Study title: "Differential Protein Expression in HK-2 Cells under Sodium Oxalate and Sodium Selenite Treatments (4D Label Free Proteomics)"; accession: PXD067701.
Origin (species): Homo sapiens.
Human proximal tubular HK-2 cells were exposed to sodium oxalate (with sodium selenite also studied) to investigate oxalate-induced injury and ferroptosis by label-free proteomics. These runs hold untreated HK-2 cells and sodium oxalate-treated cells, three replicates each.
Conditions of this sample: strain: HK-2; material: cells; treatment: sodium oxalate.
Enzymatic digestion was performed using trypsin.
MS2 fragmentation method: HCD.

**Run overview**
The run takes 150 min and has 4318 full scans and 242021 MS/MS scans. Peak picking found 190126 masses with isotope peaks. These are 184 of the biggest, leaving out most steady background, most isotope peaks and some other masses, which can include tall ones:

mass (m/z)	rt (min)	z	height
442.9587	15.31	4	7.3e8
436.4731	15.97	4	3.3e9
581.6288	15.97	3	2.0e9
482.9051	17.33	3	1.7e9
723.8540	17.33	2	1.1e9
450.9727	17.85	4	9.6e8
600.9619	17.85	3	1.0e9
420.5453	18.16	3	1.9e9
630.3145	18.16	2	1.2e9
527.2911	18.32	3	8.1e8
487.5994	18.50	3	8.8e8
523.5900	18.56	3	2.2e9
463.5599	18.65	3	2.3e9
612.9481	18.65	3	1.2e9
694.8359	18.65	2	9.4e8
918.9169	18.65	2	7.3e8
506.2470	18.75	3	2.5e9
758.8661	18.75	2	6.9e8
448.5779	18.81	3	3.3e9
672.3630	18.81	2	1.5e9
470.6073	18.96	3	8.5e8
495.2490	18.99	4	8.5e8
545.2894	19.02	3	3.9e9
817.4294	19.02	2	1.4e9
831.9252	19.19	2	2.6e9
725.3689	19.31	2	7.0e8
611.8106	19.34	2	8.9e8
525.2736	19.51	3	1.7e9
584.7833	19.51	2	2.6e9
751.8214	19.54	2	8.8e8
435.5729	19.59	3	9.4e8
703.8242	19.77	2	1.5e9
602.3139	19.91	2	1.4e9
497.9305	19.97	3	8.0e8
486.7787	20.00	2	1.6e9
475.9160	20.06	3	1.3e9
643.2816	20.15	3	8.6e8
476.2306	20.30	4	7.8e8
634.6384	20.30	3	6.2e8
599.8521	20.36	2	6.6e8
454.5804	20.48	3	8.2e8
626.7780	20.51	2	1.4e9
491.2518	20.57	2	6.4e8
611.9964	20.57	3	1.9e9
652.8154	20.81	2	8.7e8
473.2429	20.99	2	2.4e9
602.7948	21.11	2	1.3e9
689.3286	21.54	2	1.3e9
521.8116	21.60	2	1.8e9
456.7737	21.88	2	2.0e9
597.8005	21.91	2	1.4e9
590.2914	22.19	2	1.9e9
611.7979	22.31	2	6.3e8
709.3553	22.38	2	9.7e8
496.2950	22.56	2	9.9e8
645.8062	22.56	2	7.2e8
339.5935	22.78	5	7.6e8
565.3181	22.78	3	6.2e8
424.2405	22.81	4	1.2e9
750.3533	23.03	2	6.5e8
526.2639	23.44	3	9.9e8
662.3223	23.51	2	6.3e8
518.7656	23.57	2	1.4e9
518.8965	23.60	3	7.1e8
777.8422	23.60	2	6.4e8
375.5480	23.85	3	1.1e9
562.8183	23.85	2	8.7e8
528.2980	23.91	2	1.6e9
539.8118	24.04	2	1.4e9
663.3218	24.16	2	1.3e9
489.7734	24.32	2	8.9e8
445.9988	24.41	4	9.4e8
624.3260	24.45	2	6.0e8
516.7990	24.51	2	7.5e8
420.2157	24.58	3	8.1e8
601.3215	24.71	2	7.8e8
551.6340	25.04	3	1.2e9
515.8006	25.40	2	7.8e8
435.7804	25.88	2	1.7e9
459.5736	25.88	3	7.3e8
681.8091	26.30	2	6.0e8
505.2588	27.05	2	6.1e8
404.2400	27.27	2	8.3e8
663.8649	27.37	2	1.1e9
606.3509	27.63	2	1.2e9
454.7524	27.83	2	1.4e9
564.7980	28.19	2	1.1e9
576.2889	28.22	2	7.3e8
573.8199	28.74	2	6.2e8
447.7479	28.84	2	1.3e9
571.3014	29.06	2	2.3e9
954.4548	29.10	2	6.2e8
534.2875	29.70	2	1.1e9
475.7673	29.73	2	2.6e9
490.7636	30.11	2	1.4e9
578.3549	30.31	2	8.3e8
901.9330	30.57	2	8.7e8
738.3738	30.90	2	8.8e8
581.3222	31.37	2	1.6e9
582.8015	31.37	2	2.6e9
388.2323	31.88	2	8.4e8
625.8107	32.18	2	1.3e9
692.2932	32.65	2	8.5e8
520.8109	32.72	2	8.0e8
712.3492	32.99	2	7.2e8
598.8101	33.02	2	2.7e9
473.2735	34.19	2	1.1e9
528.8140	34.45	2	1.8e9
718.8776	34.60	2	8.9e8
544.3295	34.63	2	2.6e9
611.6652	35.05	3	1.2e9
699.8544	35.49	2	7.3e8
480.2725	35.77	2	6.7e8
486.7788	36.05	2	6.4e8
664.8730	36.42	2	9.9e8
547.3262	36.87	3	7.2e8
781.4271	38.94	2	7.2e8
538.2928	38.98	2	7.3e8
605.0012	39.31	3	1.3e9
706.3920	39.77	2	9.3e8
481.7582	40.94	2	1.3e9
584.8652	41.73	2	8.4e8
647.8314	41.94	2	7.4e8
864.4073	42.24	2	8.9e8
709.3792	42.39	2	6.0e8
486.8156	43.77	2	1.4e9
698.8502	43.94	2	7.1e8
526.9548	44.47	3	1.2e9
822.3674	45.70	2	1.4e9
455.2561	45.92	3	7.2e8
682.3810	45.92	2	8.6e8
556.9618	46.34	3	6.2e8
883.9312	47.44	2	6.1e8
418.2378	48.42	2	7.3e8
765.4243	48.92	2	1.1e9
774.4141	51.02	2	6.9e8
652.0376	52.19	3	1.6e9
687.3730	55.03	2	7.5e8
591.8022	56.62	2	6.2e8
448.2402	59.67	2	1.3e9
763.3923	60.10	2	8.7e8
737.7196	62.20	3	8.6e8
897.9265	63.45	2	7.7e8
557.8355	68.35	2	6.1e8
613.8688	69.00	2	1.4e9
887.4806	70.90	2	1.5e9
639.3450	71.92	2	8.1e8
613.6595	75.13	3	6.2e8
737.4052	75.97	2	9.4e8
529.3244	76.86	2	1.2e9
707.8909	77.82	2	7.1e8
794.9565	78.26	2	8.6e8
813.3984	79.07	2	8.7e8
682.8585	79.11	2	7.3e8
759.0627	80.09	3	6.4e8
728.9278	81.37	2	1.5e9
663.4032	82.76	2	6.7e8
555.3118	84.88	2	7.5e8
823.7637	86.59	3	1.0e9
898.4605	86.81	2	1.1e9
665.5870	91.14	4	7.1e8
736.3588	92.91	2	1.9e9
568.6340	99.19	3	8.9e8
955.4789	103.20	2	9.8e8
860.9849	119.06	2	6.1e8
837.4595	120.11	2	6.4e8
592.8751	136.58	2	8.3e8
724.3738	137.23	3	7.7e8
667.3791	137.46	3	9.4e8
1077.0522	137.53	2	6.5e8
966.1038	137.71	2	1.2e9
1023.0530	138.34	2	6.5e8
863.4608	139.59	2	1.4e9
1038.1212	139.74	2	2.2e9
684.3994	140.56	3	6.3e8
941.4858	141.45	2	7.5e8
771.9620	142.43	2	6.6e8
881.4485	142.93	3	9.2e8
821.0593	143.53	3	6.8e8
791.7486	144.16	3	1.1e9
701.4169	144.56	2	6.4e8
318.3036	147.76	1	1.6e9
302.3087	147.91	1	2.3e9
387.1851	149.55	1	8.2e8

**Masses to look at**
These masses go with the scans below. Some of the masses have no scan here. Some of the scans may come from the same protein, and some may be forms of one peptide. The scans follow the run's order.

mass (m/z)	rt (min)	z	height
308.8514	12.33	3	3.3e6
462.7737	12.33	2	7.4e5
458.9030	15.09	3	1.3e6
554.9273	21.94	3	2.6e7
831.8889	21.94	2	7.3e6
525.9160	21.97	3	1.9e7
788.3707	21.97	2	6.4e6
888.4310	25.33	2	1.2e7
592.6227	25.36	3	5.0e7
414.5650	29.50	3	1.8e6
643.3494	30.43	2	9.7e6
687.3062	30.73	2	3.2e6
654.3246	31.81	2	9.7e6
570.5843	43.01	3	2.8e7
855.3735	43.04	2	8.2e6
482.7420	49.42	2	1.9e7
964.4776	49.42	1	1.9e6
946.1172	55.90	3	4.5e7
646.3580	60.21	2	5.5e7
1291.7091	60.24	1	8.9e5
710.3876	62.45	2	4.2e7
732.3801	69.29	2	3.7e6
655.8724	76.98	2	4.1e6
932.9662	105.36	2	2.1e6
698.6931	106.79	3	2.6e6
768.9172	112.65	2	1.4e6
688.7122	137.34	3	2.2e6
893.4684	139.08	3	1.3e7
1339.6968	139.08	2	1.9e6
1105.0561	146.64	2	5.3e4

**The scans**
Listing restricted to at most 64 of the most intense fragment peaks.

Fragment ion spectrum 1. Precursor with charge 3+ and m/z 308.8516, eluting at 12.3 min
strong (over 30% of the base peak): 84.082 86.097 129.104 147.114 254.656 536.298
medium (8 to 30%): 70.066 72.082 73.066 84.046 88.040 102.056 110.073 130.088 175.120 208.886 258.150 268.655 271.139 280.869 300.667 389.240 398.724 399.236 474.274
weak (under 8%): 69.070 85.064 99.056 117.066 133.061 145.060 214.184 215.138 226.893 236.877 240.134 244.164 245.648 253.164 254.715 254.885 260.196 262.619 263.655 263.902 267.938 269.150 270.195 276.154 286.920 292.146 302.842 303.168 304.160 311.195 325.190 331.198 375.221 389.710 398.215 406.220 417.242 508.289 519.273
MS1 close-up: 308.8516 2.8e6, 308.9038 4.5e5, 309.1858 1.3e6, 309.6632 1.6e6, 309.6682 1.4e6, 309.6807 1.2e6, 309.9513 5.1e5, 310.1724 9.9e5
Candidate sequences:
1. IREHLEK	near certain, 98%
Peak labels: 84.05 (imm. E-18), 84.08 (imm. K-17), 86.10 (imm. L/I), 102.06 (imm. E), 110.07 (imm. H), 129.10 (y1-18), 130.09 (y1-17), 147.11 (y1), 253.16 (b2-17), 258.15 (y2-18), 263.66 (y4^2), 268.66 (b4^2), 270.20 (b2), 276.15 (y2), 302.84 (p-18^3), 303.17 (p-17^3), 325.19 (b5^2), 389.24 (y3), 389.71 (b6^2), 399.24 (b3), 406.22 (y6^2), 508.29 (y4-18), 519.27 (b4-17), 536.30 (b4)

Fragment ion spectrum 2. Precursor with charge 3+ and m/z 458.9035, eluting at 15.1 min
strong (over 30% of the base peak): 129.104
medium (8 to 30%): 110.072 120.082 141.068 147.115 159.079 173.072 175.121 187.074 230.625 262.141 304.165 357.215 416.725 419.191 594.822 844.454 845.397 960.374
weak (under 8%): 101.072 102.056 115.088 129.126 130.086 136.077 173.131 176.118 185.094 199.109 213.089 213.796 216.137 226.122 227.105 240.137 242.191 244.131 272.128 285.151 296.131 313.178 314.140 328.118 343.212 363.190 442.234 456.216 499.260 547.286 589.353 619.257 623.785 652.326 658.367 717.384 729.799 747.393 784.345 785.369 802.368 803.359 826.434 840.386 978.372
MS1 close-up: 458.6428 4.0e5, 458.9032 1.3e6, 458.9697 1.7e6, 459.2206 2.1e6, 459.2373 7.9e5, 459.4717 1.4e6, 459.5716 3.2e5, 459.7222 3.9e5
Candidate sequences:
1. ADSEKPSSIPTDK	near certain, 99%
Peak labels: 102.06 (imm. E), 129.10 (y1-18), 130.09 (y1-17), 147.12 (y1), 159.08 (a2), 187.07 (b2), 230.63 (y4^2), 244.13 (y2-18), 262.14 (y2), 272.13 (int. PSS), 363.19 (y3), 442.23 (y4-18), 594.82 (y11^2), 652.33 (y12^2), 747.39 (y7), 784.35 (b8-18), 802.37 (b8), 826.43 (y8-18), 844.45 (y8)

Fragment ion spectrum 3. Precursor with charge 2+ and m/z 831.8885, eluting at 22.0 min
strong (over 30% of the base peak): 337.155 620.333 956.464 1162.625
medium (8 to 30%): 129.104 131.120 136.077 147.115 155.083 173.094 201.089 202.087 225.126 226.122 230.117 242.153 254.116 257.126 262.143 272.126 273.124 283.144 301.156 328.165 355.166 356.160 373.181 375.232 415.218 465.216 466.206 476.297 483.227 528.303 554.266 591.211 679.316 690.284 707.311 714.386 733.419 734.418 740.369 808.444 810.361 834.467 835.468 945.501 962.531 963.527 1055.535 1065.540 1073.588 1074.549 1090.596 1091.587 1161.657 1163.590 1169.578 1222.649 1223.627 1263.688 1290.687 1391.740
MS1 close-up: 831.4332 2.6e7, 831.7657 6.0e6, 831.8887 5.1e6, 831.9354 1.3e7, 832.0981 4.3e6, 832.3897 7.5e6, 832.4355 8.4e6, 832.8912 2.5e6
Candidate sequences:
1. SGGYENVPTDDIHMK	very likely, 90%
Peak labels: 129.10 (y1-18), 136.08 (imm. Y), 147.12 (y1), 202.09 (b3), 415.22 (y3), 528.30 (y4), 591.21 (b6-17), 679.32 (a7), 690.28 (b7-17), 707.31 (b7), 956.46 (y8), 1055.54 (y9), 1169.58 (y10)

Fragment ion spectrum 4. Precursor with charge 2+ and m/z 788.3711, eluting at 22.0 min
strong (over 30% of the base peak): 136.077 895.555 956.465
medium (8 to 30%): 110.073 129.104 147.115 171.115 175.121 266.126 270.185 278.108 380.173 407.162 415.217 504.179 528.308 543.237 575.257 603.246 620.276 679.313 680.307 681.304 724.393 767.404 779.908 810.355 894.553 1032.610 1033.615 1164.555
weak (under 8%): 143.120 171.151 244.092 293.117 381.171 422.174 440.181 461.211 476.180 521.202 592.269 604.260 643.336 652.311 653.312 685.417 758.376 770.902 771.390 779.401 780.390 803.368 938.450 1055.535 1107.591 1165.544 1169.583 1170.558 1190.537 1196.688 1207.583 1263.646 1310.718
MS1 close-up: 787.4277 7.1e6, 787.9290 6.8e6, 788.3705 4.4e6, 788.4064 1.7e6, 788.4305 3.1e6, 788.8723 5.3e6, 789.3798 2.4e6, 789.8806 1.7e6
Compared with scan 3, this peptide measures about 87.03 Da lighter. The two peak together, so the shorter may have broken off the longer in the ion source. Recurring here: scan 3's y1, y3, y4, y8, y9 and y10. Shifted by that mass: that scan's b7 to 620.28 (b6 here).
Candidate sequences:
1. GGYENVPTDDIHMK	very likely, 90%
Peak labels: 110.07 (imm. H), 129.10 (y1-18), 136.08 (imm. Y), 147.12 (y1), 407.16 (b4), 415.22 (y3), 504.18 (b5-17), 521.20 (b5), 528.31 (y4), 603.25 (b6-17), 620.28 (b6), 643.34 (y5), 679.31 (int. PTDDIH), 938.45 (y8-18), 956.47 (y8), 1055.54 (y9), 1169.58 (y10)

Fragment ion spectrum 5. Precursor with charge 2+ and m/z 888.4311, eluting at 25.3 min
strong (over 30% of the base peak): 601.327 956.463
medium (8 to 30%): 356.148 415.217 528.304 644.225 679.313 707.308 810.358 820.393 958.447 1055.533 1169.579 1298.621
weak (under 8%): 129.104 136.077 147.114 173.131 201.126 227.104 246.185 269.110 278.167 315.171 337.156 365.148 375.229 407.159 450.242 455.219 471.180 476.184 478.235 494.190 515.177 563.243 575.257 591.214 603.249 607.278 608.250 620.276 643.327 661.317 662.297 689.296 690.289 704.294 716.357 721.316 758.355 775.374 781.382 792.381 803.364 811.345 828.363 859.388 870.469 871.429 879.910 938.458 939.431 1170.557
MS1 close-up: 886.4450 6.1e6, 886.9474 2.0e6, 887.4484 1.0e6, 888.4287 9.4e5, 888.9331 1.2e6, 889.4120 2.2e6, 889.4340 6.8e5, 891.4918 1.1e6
Relative to scan 3, this peptide measures about 113.09 Da heavier. The peaks in common include that scan's y1, y3, y4, y8, y9 and y10. Shifted by that mass: scan 3's b3 to 315.17 (b4 here), b7 to 820.39 (b8 here).
Candidate sequences:
1. ISGGYENVPTDDIHMK	near certain, 99%
Peak labels: 129.10 (y1-18), 136.08 (imm. Y), 147.11 (y1), 173.13 (a2), 201.13 (b2), 269.11 (int. HM), 315.17 (b4), 365.15 (int. SGGY), 407.16 (int. YEN), 415.22 (y3), 450.24 (a5), 478.24 (b5), 528.30 (y4), 607.28 (b6), 643.33 (y5), 679.31 (int. PTDDIH), 704.29 (b7-17), 721.32 (b7), 758.36 (y6), 803.36 (b8-17), 820.39 (b8), 879.91 (p-17^2), 938.46 (y8-18), 939.43 (y8-17), 956.46 (y8), 1055.53 (y9), 1169.58 (y10), 1298.62 (y11)

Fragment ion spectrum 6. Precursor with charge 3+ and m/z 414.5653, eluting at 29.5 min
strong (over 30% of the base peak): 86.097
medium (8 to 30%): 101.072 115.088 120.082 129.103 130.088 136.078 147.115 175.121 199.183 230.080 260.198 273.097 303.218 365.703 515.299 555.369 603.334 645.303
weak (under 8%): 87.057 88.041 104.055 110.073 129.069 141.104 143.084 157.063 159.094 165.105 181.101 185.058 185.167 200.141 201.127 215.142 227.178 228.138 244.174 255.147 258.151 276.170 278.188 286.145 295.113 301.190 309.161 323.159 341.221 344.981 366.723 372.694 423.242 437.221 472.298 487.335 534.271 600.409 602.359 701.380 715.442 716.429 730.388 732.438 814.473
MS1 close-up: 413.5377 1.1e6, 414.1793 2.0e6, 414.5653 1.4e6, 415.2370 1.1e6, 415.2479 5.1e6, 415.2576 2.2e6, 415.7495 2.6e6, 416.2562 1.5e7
Candidate sequences:
1. AADGILWPDKR	likely, 75%
Peak labels: 86.10 (imm. L/I), 88.04 (imm. D), 115.09 (a2), 143.08 (b2), 159.09 (imm. W), 175.12 (y1), 258.15 (y4^2), 286.15 (int. DGI), 303.22 (y2), 515.30 (y4), 701.38 (y5), 814.47 (y6)

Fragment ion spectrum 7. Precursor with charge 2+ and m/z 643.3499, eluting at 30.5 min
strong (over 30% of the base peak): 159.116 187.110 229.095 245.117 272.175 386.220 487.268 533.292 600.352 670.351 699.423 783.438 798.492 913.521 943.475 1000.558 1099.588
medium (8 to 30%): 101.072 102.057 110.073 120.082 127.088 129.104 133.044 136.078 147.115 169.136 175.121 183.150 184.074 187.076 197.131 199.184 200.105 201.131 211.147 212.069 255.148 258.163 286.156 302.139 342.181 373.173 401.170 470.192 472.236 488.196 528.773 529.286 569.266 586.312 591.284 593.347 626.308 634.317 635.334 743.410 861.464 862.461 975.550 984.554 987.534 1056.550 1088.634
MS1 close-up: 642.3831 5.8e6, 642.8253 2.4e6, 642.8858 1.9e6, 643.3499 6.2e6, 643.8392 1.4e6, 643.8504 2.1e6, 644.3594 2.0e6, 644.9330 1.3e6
Candidate sequences:
1. SVDADVVLTNPR	near certain, 99%
Peak labels: 159.12 (a2), 175.12 (y1), 187.11 (b2), 255.15 (y2-17), 272.18 (y2), 302.14 (b3), 373.17 (b4), 386.22 (y3), 401.17 (int. VDAD), 470.19 (b5-18), 487.27 (y4), 569.27 (b6-18), 600.35 (y5), 699.42 (y6), 798.49 (y7), 913.52 (y8), 984.55 (y9), 1099.59 (y10)

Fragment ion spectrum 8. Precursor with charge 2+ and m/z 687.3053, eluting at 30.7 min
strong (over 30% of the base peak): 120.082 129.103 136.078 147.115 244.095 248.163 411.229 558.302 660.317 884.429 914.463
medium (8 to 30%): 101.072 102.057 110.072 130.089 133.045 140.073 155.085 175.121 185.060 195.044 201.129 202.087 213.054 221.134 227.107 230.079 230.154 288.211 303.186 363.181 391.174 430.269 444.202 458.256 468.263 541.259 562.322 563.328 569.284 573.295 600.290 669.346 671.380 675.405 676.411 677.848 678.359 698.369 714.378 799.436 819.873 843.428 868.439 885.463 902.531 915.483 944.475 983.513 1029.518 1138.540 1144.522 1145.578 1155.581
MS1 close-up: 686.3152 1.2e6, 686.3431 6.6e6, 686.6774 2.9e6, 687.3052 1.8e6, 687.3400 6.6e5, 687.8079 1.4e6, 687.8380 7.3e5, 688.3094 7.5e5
Candidate sequences:
1. DNDDDQLFYTK	near certain, 99%
Peak labels: 101.07 (imm. Q), 120.08 (imm. F), 129.10 (y1-18), 130.09 (y1-17), 136.08 (imm. Y), 147.12 (y1), 202.09 (a2), 213.05 (b2-17), 230.08 (b2), 230.15 (y2-18), 248.16 (y2), 411.23 (y3), 541.26 (y4-17), 558.30 (y4), 671.38 (y5), 799.44 (y6), 914.46 (y7), 1029.52 (y8), 1144.52 (y9)

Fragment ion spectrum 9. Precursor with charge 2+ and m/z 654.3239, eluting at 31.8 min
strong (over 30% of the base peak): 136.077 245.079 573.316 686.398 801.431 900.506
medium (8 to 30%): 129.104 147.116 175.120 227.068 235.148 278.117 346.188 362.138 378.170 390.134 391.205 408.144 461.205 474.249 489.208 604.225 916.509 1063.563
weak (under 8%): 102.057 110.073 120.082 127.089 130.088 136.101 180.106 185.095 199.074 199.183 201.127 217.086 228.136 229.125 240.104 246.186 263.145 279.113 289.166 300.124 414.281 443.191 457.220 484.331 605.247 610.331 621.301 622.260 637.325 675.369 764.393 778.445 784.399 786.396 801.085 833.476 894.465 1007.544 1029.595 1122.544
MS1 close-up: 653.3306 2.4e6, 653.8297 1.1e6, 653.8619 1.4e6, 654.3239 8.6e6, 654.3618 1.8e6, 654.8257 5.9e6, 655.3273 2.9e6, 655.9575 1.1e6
Candidate sequences:
1. EDYVDIVQGNR	near certain, 99%
Peak labels: 102.06 (a1), 136.08 (imm. Y), 175.12 (y1), 217.09 (a2), 227.07 (b2-18), 228.14 (int. VQ), 245.08 (b2), 289.17 (y2), 346.19 (y3), 378.17 (int. DYV), 390.13 (b3-18), 408.14 (b3), 457.22 (y4-17), 474.25 (y4), 489.21 (b4-18), 573.32 (y5), 604.23 (b5-18), 686.40 (y6), 784.40 (y7-17), 801.43 (y7), 900.51 (y8), 1063.56 (y9)

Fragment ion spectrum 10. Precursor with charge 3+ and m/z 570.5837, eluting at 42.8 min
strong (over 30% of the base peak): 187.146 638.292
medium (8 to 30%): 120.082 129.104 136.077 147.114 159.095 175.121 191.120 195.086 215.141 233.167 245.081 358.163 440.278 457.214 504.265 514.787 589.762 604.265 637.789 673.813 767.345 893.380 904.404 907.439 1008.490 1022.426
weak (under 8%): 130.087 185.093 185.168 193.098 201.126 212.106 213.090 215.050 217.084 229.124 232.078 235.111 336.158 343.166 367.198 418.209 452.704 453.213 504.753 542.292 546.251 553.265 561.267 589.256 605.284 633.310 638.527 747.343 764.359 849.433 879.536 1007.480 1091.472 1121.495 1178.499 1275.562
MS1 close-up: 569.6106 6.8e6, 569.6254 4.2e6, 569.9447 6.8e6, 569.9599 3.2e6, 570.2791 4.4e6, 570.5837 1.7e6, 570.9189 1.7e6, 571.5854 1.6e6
Candidate sequences:
1. AC(cam)DELVEEMEHYGK	near certain, 99%
Peak labels: 129.10 (y1-18), 130.09 (y1-17), 136.08 (imm. Y), 147.11 (y1), 232.08 (b2), 367.20 (y3), 504.27 (y4), 633.31 (y5), 673.81 (y11-17^2), 764.36 (y6), 893.38 (y7), 1022.43 (y8), 1121.50 (y9)

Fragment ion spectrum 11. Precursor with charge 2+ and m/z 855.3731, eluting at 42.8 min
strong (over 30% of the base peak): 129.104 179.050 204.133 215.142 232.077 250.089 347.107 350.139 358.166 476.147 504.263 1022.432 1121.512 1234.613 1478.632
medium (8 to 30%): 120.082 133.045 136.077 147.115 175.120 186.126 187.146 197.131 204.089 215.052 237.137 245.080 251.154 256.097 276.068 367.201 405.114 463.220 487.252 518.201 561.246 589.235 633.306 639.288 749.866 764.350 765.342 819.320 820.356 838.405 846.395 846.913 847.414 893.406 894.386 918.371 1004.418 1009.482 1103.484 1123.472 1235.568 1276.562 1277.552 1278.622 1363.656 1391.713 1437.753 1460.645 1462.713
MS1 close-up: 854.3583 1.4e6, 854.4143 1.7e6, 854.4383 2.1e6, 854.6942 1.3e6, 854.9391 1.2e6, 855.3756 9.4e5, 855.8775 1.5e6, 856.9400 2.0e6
The same neutral mass as scan 10, at another charge and at about the same time. The peaks in common include scan 10's b2, y1, y3, y4, y5, y6, y8 and y9.
Candidate sequences:
1. AC(cam)DELVEEMEHYGK	near certain, 99%
Peak labels: 129.10 (y1-18), 133.05 (imm. C(cam)), 136.08 (imm. Y), 147.12 (y1), 186.13 (y2-18), 204.13 (y2), 232.08 (b2), 245.08 (int. DE), 276.07 (int. C(cam)D), 347.11 (b3), 358.17 (int. DEL), 367.20 (y3), 405.11 (int. C(cam)DE), 476.15 (b4), 504.26 (y4), 561.25 (y9^2), 589.24 (b5), 633.31 (y5), 764.35 (y6), 893.41 (y7), 1004.42 (y8-18), 1022.43 (y8), 1103.48 (y9-18), 1121.51 (y9), 1234.61 (y10), 1363.66 (y11), 1460.65 (y12-18), 1478.63 (y12)

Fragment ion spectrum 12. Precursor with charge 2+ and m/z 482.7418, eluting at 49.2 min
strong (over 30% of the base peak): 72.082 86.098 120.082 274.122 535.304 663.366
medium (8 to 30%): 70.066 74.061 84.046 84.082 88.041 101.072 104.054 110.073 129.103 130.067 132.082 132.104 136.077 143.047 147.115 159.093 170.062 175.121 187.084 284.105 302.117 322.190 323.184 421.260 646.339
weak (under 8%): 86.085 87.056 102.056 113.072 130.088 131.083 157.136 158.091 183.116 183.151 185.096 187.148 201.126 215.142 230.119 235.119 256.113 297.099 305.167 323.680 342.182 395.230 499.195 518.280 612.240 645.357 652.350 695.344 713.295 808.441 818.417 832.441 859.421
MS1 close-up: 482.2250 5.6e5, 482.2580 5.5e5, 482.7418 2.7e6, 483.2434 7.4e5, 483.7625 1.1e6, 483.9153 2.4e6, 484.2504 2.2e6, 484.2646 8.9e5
Candidate sequences:
1. DWQNVFR	near certain, 99%
Peak labels: 72.08 (imm. V), 84.05 (imm. Q-17), 87.06 (imm. N), 88.04 (a1), 101.07 (imm. Q), 120.08 (imm. F), 159.09 (imm. W), 175.12 (y1), 274.12 (a2), 284.11 (b2-18), 302.12 (b2), 305.17 (y2-17), 322.19 (y2), 342.18 (int. QNV), 421.26 (y3), 518.28 (y4-17), 535.30 (y4), 646.34 (y5-17), 663.37 (y5)

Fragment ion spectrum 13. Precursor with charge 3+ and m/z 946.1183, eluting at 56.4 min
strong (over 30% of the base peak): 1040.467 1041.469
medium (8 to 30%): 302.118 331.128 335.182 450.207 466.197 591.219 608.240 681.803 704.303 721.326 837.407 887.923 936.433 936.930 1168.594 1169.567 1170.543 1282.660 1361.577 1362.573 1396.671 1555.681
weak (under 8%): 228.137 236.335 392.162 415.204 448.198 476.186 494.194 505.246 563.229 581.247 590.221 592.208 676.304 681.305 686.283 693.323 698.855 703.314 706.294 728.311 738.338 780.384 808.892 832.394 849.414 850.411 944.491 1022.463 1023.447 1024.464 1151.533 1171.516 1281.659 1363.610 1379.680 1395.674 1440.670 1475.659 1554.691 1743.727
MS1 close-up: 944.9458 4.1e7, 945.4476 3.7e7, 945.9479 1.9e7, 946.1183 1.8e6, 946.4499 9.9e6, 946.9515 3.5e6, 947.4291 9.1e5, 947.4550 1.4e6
Candidate sequences: unassigned

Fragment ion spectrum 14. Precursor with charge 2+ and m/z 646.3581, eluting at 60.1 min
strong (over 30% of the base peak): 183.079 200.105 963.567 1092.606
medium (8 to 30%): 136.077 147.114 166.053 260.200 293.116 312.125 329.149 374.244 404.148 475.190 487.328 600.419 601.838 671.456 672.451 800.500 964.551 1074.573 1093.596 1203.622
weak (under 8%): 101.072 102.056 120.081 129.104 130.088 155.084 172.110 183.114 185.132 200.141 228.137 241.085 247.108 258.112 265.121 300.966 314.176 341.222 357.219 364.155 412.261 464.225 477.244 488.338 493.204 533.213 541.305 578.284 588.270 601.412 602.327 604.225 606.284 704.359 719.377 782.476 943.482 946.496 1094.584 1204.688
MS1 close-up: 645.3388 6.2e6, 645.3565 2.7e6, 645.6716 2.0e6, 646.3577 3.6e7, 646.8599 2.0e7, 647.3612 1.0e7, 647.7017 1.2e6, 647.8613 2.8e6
Candidate sequences:
1. AQEYEALLNIK	near certain, 99%
Peak labels: 101.07 (imm. Q), 102.06 (imm. E), 129.10 (y1-18), 130.09 (y1-17), 136.08 (imm. Y), 147.11 (y1), 172.11 (a2), 183.08 (b2-17), 185.13 (int. AL), 200.11 (b2), 200.14 (int. LN-28), 228.14 (int. LN), 258.11 (int. QE), 260.20 (y2), 265.12 (int. EY-28), 293.12 (int. EY), 312.13 (b3-17), 314.18 (int. EAL), 329.15 (b3), 341.22 (int. LLN), 357.22 (y3-17), 364.16 (int. YEA), 374.24 (y3), 412.26 (int. ALLN), 475.19 (b4-17), 477.24 (int. YEAL), 487.33 (y4), 600.42 (y5), 601.84 (y10-18^2), 602.33 (y10-17^2), 604.23 (b5-17), 671.46 (y6), 782.48 (y7-18), 800.50 (y7), 963.57 (y8), 1074.57 (y9-18), 1092.61 (y9), 1203.62 (y10-17)

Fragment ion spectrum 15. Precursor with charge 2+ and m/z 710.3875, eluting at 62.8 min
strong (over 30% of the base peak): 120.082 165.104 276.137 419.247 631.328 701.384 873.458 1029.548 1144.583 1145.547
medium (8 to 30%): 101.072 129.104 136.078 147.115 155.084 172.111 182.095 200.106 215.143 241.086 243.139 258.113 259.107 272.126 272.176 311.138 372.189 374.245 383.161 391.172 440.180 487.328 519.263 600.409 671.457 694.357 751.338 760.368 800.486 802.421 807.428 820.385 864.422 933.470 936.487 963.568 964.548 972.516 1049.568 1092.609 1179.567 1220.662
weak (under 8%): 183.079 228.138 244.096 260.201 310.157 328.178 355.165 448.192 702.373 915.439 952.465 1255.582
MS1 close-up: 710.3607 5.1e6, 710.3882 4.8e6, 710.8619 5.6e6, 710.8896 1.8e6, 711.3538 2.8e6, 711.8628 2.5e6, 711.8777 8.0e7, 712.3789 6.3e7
Against scan 14, the neutral mass is about 128.06 Da heavier. Shared peaks include that scan's y2, y3, y4, y5, y6, y7, y8 and y9.
Candidate sequences:
1. QAQEYEALLNIK	near certain, 99%
Peak labels: 101.07 (a1), 129.10 (y1-18), 136.08 (imm. Y), 147.12 (y1), 172.11 (a2), 182.10 (b2-18), 183.08 (b2-17), 200.11 (b2), 260.20 (y2), 310.16 (b3-18), 311.14 (b3-17), 374.25 (y3), 440.18 (b4-17), 487.33 (y4), 600.41 (y5), 671.46 (y6), 701.38 (p-18^2), 800.49 (y7), 915.44 (b8-18), 963.57 (y8), 1092.61 (y9), 1220.66 (y10)

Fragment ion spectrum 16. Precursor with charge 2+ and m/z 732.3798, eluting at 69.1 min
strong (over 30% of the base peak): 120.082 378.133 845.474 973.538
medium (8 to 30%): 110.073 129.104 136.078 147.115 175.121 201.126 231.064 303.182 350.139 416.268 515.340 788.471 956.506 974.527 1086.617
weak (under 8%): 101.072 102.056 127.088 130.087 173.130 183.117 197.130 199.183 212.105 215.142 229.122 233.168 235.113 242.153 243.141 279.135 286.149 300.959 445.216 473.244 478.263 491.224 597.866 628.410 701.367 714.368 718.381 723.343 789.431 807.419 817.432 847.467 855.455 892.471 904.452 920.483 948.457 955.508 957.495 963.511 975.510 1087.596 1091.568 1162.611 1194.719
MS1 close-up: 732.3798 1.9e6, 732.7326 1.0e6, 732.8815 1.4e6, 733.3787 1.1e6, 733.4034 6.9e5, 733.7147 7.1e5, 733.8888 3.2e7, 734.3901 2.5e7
Candidate sequences:
1. DDFIQGC(cam)IVLQR	near certain, 99%
Peak labels: 101.07 (imm. Q), 120.08 (imm. F), 175.12 (y1), 231.06 (b2), 242.15 (int. IQ), 286.15 (y2-17), 303.18 (y2), 350.14 (a3), 378.13 (b3), 416.27 (y3), 491.22 (b4), 515.34 (y4), 845.47 (y7), 956.51 (y8-17), 973.54 (y8), 1086.62 (y9)

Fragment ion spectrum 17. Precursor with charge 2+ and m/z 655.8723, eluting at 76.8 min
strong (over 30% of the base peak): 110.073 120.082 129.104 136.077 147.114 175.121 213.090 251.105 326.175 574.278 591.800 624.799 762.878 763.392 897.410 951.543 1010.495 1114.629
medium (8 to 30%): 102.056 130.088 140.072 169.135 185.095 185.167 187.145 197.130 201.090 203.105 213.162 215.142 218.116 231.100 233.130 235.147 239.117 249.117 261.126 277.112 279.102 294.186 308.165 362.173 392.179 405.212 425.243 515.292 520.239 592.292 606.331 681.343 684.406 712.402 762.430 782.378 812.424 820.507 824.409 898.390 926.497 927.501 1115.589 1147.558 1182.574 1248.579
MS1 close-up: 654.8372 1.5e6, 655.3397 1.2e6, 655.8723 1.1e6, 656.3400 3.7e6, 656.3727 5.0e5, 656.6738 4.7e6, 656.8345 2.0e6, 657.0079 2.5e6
Candidate sequences:
1. VPYMANVYLIK	likely, 80%
Peak labels: 129.10 (y1-18), 130.09 (y1-17), 136.08 (imm. Y), 147.11 (y1), 169.14 (a2), 197.13 (b2), 606.33 (y10^2), 820.51 (y7), 951.54 (y8)

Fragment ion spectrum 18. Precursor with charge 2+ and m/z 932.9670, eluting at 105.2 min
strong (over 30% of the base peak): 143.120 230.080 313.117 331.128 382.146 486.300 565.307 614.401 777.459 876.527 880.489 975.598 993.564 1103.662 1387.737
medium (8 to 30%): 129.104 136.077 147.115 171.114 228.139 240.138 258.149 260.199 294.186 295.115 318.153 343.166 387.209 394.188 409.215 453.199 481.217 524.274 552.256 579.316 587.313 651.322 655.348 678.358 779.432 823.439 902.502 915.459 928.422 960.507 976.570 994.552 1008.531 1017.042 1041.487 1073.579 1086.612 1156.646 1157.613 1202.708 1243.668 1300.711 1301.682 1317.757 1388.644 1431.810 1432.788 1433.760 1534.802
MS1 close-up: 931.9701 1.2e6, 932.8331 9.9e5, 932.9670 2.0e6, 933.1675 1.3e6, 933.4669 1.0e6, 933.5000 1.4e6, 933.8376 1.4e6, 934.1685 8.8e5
Candidate sequences:
1. DNTFSGSYITTIGVDFK	near certain, 99%
Peak labels: 129.10 (y1-18), 136.08 (imm. Y), 147.12 (y1), 230.08 (b2), 294.19 (y2), 313.12 (b3-18), 331.13 (b3), 409.22 (y3), 565.31 (y5), 779.43 (y7), 880.49 (y8), 993.56 (y9), 1156.65 (y10), 1243.67 (y11), 1300.71 (y12), 1387.74 (y13), 1534.80 (y14)

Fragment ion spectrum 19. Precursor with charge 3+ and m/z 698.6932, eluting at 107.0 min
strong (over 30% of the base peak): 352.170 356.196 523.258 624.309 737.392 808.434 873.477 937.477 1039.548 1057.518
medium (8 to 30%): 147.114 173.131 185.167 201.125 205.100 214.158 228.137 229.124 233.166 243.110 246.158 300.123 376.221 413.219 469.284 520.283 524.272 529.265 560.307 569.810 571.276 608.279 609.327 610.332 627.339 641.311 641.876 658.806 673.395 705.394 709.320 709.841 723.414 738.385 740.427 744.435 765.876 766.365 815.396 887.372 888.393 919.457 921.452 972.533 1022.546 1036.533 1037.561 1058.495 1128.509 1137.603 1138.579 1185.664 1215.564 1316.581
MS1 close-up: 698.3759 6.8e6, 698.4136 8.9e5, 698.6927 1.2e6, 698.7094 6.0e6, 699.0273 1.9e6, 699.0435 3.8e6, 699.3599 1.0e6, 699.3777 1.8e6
Candidate sequences:
1. FGFIVLTTSAGIMDHEEAR	near certain, 99%
Peak labels: 205.10 (b2), 246.16 (y2), 352.17 (b3), 608.28 (y11^2), 641.31 (y5), 658.81 (y12^2), 709.32 (y13^2), 765.88 (y14^2), 815.40 (y15^2), 887.37 (y7), 1037.56 (b10), 1128.51 (y10), 1215.56 (y11), 1316.58 (y12)

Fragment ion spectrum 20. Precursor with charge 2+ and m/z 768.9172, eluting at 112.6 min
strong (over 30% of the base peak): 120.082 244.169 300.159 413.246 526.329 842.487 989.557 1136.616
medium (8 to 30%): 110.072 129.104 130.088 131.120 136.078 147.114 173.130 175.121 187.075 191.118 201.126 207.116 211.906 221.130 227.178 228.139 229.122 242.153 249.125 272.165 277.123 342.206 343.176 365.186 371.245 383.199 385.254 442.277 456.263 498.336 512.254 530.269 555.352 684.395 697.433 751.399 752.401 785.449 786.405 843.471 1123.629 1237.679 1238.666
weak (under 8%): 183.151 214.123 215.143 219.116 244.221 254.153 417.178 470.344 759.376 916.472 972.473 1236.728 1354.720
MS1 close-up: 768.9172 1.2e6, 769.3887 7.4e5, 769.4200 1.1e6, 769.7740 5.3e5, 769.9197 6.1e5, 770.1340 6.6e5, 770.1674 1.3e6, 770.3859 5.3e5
Candidate sequences:
1. EGLTFFGTELAPVR	near certain, 99%
Peak labels: 120.08 (imm. F), 175.12 (y1), 187.08 (b2), 272.17 (a3), 300.16 (b3), 371.25 (y3), 383.20 (b4-18), 442.28 (y4), 530.27 (b5-18), 555.35 (y5), 684.40 (y6), 785.45 (y7), 842.49 (y8), 989.56 (y9), 1136.62 (y10), 1237.68 (y11)

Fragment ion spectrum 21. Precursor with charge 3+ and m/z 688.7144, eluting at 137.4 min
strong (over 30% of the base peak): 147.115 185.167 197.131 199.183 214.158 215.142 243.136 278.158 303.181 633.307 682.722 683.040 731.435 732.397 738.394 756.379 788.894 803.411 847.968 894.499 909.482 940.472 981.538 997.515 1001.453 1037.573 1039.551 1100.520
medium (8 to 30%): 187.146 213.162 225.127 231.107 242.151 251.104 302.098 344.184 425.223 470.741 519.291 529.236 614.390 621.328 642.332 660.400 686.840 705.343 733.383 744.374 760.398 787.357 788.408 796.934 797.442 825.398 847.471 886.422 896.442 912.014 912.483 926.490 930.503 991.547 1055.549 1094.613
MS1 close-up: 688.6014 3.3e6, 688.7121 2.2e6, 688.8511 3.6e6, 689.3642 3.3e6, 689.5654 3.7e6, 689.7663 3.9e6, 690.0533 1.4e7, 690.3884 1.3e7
Candidate sequences:
1. QLETEIEALKEELLFMK	near certain, 99%
Peak labels: 147.12 (y1), 214.16 (a2), 225.13 (b2-17), 242.15 (b2), 278.16 (y2), 344.18 (int. LET), 425.22 (y3), 519.29 (y8^2), 683.04 (p-17^3), 796.93 (y13^2), 797.44 (y13^2 13C), 825.40 (b7-18), 847.47 (y14^2), 847.97 (y14^2 13C), 896.44 (b8-18), 909.48 (y7), 1037.57 (y8)

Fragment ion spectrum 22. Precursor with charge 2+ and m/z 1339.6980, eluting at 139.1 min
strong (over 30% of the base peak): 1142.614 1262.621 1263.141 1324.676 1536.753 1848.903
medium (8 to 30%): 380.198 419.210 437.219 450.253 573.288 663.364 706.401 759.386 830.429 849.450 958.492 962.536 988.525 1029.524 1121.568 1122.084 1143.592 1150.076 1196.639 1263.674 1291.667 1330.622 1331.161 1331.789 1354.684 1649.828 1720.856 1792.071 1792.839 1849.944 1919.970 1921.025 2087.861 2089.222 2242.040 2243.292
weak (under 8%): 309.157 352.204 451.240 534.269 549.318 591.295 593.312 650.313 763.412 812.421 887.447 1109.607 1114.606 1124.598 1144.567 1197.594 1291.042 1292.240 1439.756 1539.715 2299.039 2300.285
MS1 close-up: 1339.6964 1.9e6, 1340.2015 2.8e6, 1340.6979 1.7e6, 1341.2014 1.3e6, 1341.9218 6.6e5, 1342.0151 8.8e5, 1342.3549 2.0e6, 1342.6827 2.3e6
Candidate sequences:
1. PGPGAGPGPAAGAALPDQSFLWNVFQR	near certain, 99%
Peak labels: 309.16 (b4), 352.20 (a5), 380.20 (b5), 419.21 (b6-18), 437.22 (b6), 450.25 (y3), 534.27 (b7), 549.32 (y4), 573.29 (b8-18), 591.30 (b8), 663.36 (y5), 759.39 (b10), 812.42 (b11-18), 830.43 (b11), 849.45 (y6), 887.45 (b12), 958.49 (b13), 962.54 (y7), 1029.52 (b14), 1109.61 (y8), 1114.61 (a15), 1121.57 (y21^2), 1124.60 (b15-18), 1142.61 (b15), 1150.08 (y22^2), 1196.64 (y9), 1262.62 (y25^2), 1324.68 (y10), 1331.16 (p-17^2), 1354.68 (b17), 1536.75 (y12), 1649.83 (y13), 1720.86 (y14), 1848.90 (y16), 1919.97 (y17)

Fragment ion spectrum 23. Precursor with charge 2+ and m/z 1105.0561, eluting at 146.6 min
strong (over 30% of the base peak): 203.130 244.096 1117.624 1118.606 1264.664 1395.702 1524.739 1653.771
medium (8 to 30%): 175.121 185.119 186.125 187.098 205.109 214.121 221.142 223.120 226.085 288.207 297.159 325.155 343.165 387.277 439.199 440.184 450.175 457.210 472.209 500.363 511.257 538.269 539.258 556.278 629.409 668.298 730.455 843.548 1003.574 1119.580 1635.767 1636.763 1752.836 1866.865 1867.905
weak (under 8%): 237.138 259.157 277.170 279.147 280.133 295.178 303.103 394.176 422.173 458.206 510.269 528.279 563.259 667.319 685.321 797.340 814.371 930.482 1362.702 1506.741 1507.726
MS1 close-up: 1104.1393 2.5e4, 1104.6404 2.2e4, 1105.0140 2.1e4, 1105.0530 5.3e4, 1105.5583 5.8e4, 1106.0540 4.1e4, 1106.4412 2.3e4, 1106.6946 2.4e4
Candidate sequences:
1. ENVNVEEMFNC(cam)ITELVLR	near certain, 99%
Peak labels: 175.12 (y1), 186.13 (int. NV-28), 214.12 (int. NV), 226.09 (b2-18), 244.10 (b2), 288.21 (y2), 325.16 (b3-18), 343.17 (b3), 387.28 (y3), 439.20 (b4-18), 440.18 (b4-17), 457.21 (b4), 472.21 (int. NVEE), 500.36 (y4), 538.27 (b5-18), 539.26 (b5-17), 556.28 (b5), 629.41 (y5), 667.32 (b6-18), 668.30 (b6-17), 685.32 (b6), 730.46 (y6), 797.34 (b7-17), 814.37 (b7), 843.55 (y7), 1003.57 (y8), 1117.62 (y9)

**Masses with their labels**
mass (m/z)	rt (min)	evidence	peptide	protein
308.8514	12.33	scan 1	IREHLEK	KRT18 (or a close relative)
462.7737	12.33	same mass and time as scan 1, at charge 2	IREHLEK	KRT18 (or a close relative)
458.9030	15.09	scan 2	ADSEKPSSIPTDK	PLOD2
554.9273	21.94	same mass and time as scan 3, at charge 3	SGGYENVPTDDIHMK	PLOD2
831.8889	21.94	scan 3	SGGYENVPTDDIHMK	PLOD2
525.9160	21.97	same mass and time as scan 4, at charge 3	GGYENVPTDDIHMK	PLOD2
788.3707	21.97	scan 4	GGYENVPTDDIHMK	PLOD2
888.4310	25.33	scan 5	ISGGYENVPTDDIHMK	PLOD2
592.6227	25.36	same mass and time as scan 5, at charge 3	ISGGYENVPTDDIHMK	PLOD2
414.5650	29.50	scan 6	AADGILWPDKR (uncertain)	PLOD2, if the peptide is right
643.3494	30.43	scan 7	SVDADVVLTNPR	PLOD2
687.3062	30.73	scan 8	DNDDDQLFYTK	PLOD2
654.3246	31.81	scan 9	EDYVDIVQGNR	PLOD2
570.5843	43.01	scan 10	AC(cam)DELVEEMEHYGK	PLOD2
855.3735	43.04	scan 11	AC(cam)DELVEEMEHYGK	PLOD2
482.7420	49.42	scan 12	DWQNVFR	PDCD6
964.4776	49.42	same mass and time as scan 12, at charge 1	DWQNVFR	PDCD6
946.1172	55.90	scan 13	unknown	-
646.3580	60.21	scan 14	AQEYEALLNIK	KRT18 (or a close relative)
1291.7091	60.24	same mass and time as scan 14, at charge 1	AQEYEALLNIK	KRT18 (or a close relative)
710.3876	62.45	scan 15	QAQEYEALLNIK	KRT18 (or a close relative)
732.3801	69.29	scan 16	DDFIQGC(cam)IVLQR	PDCD6
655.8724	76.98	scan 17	VPYMANVYLIK (uncertain)	PLOD2, if the peptide is right
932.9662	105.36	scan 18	DNTFSGSYITTIGVDFK	RAB35
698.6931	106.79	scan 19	FGFIVLTTSAGIMDHEEAR	RPS15A
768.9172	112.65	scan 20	EGLTFFGTELAPVR	PBXIP1
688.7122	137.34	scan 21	QLETEIEALKEELLFMK	KRT18 (or a close relative)
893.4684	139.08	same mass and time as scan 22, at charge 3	PGPGAGPGPAAGAALPDQSFLWNVFQR	PDCD6
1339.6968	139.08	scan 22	PGPGAGPGPAAGAALPDQSFLWNVFQR	PDCD6
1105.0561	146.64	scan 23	ENVNVEEMFNC(cam)ITELVLR	RAB35

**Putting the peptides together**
- Scans 1, 14, 15 and 21: 4 peptides of Keratin, type I cytoskeletal 18 (KRT18, P05783). These scans cover residues 112-118, 198-214 and 359-370 of its 430 residues. 1 of the peptides could also come from a close relative.
- Scans 2, 3, 4, 5, 7, 8, 9, 10 and 11: 8 peptides of Procollagen-lysine,2-oxoglutarate 5-dioxygenase 2 (PLOD2, O00469). These scans cover residues 26-38, 187-197, 390-401, 442-452, 575-588 and 599-614 of its 737 residues. Scans 6 and 17 may belong here too.
- Scans 12, 16 and 22: 3 peptides of Programmed cell death protein 6 (PDCD6, O75340). These scans cover residues 8-34, 94-100 and 149-160 of its 191 residues.
- Scans 18 and 23: 2 peptides of Ras-related protein Rab-35 (RAB35, Q15286). These scans cover residues 30-46 and 153-170 of its 201 residues.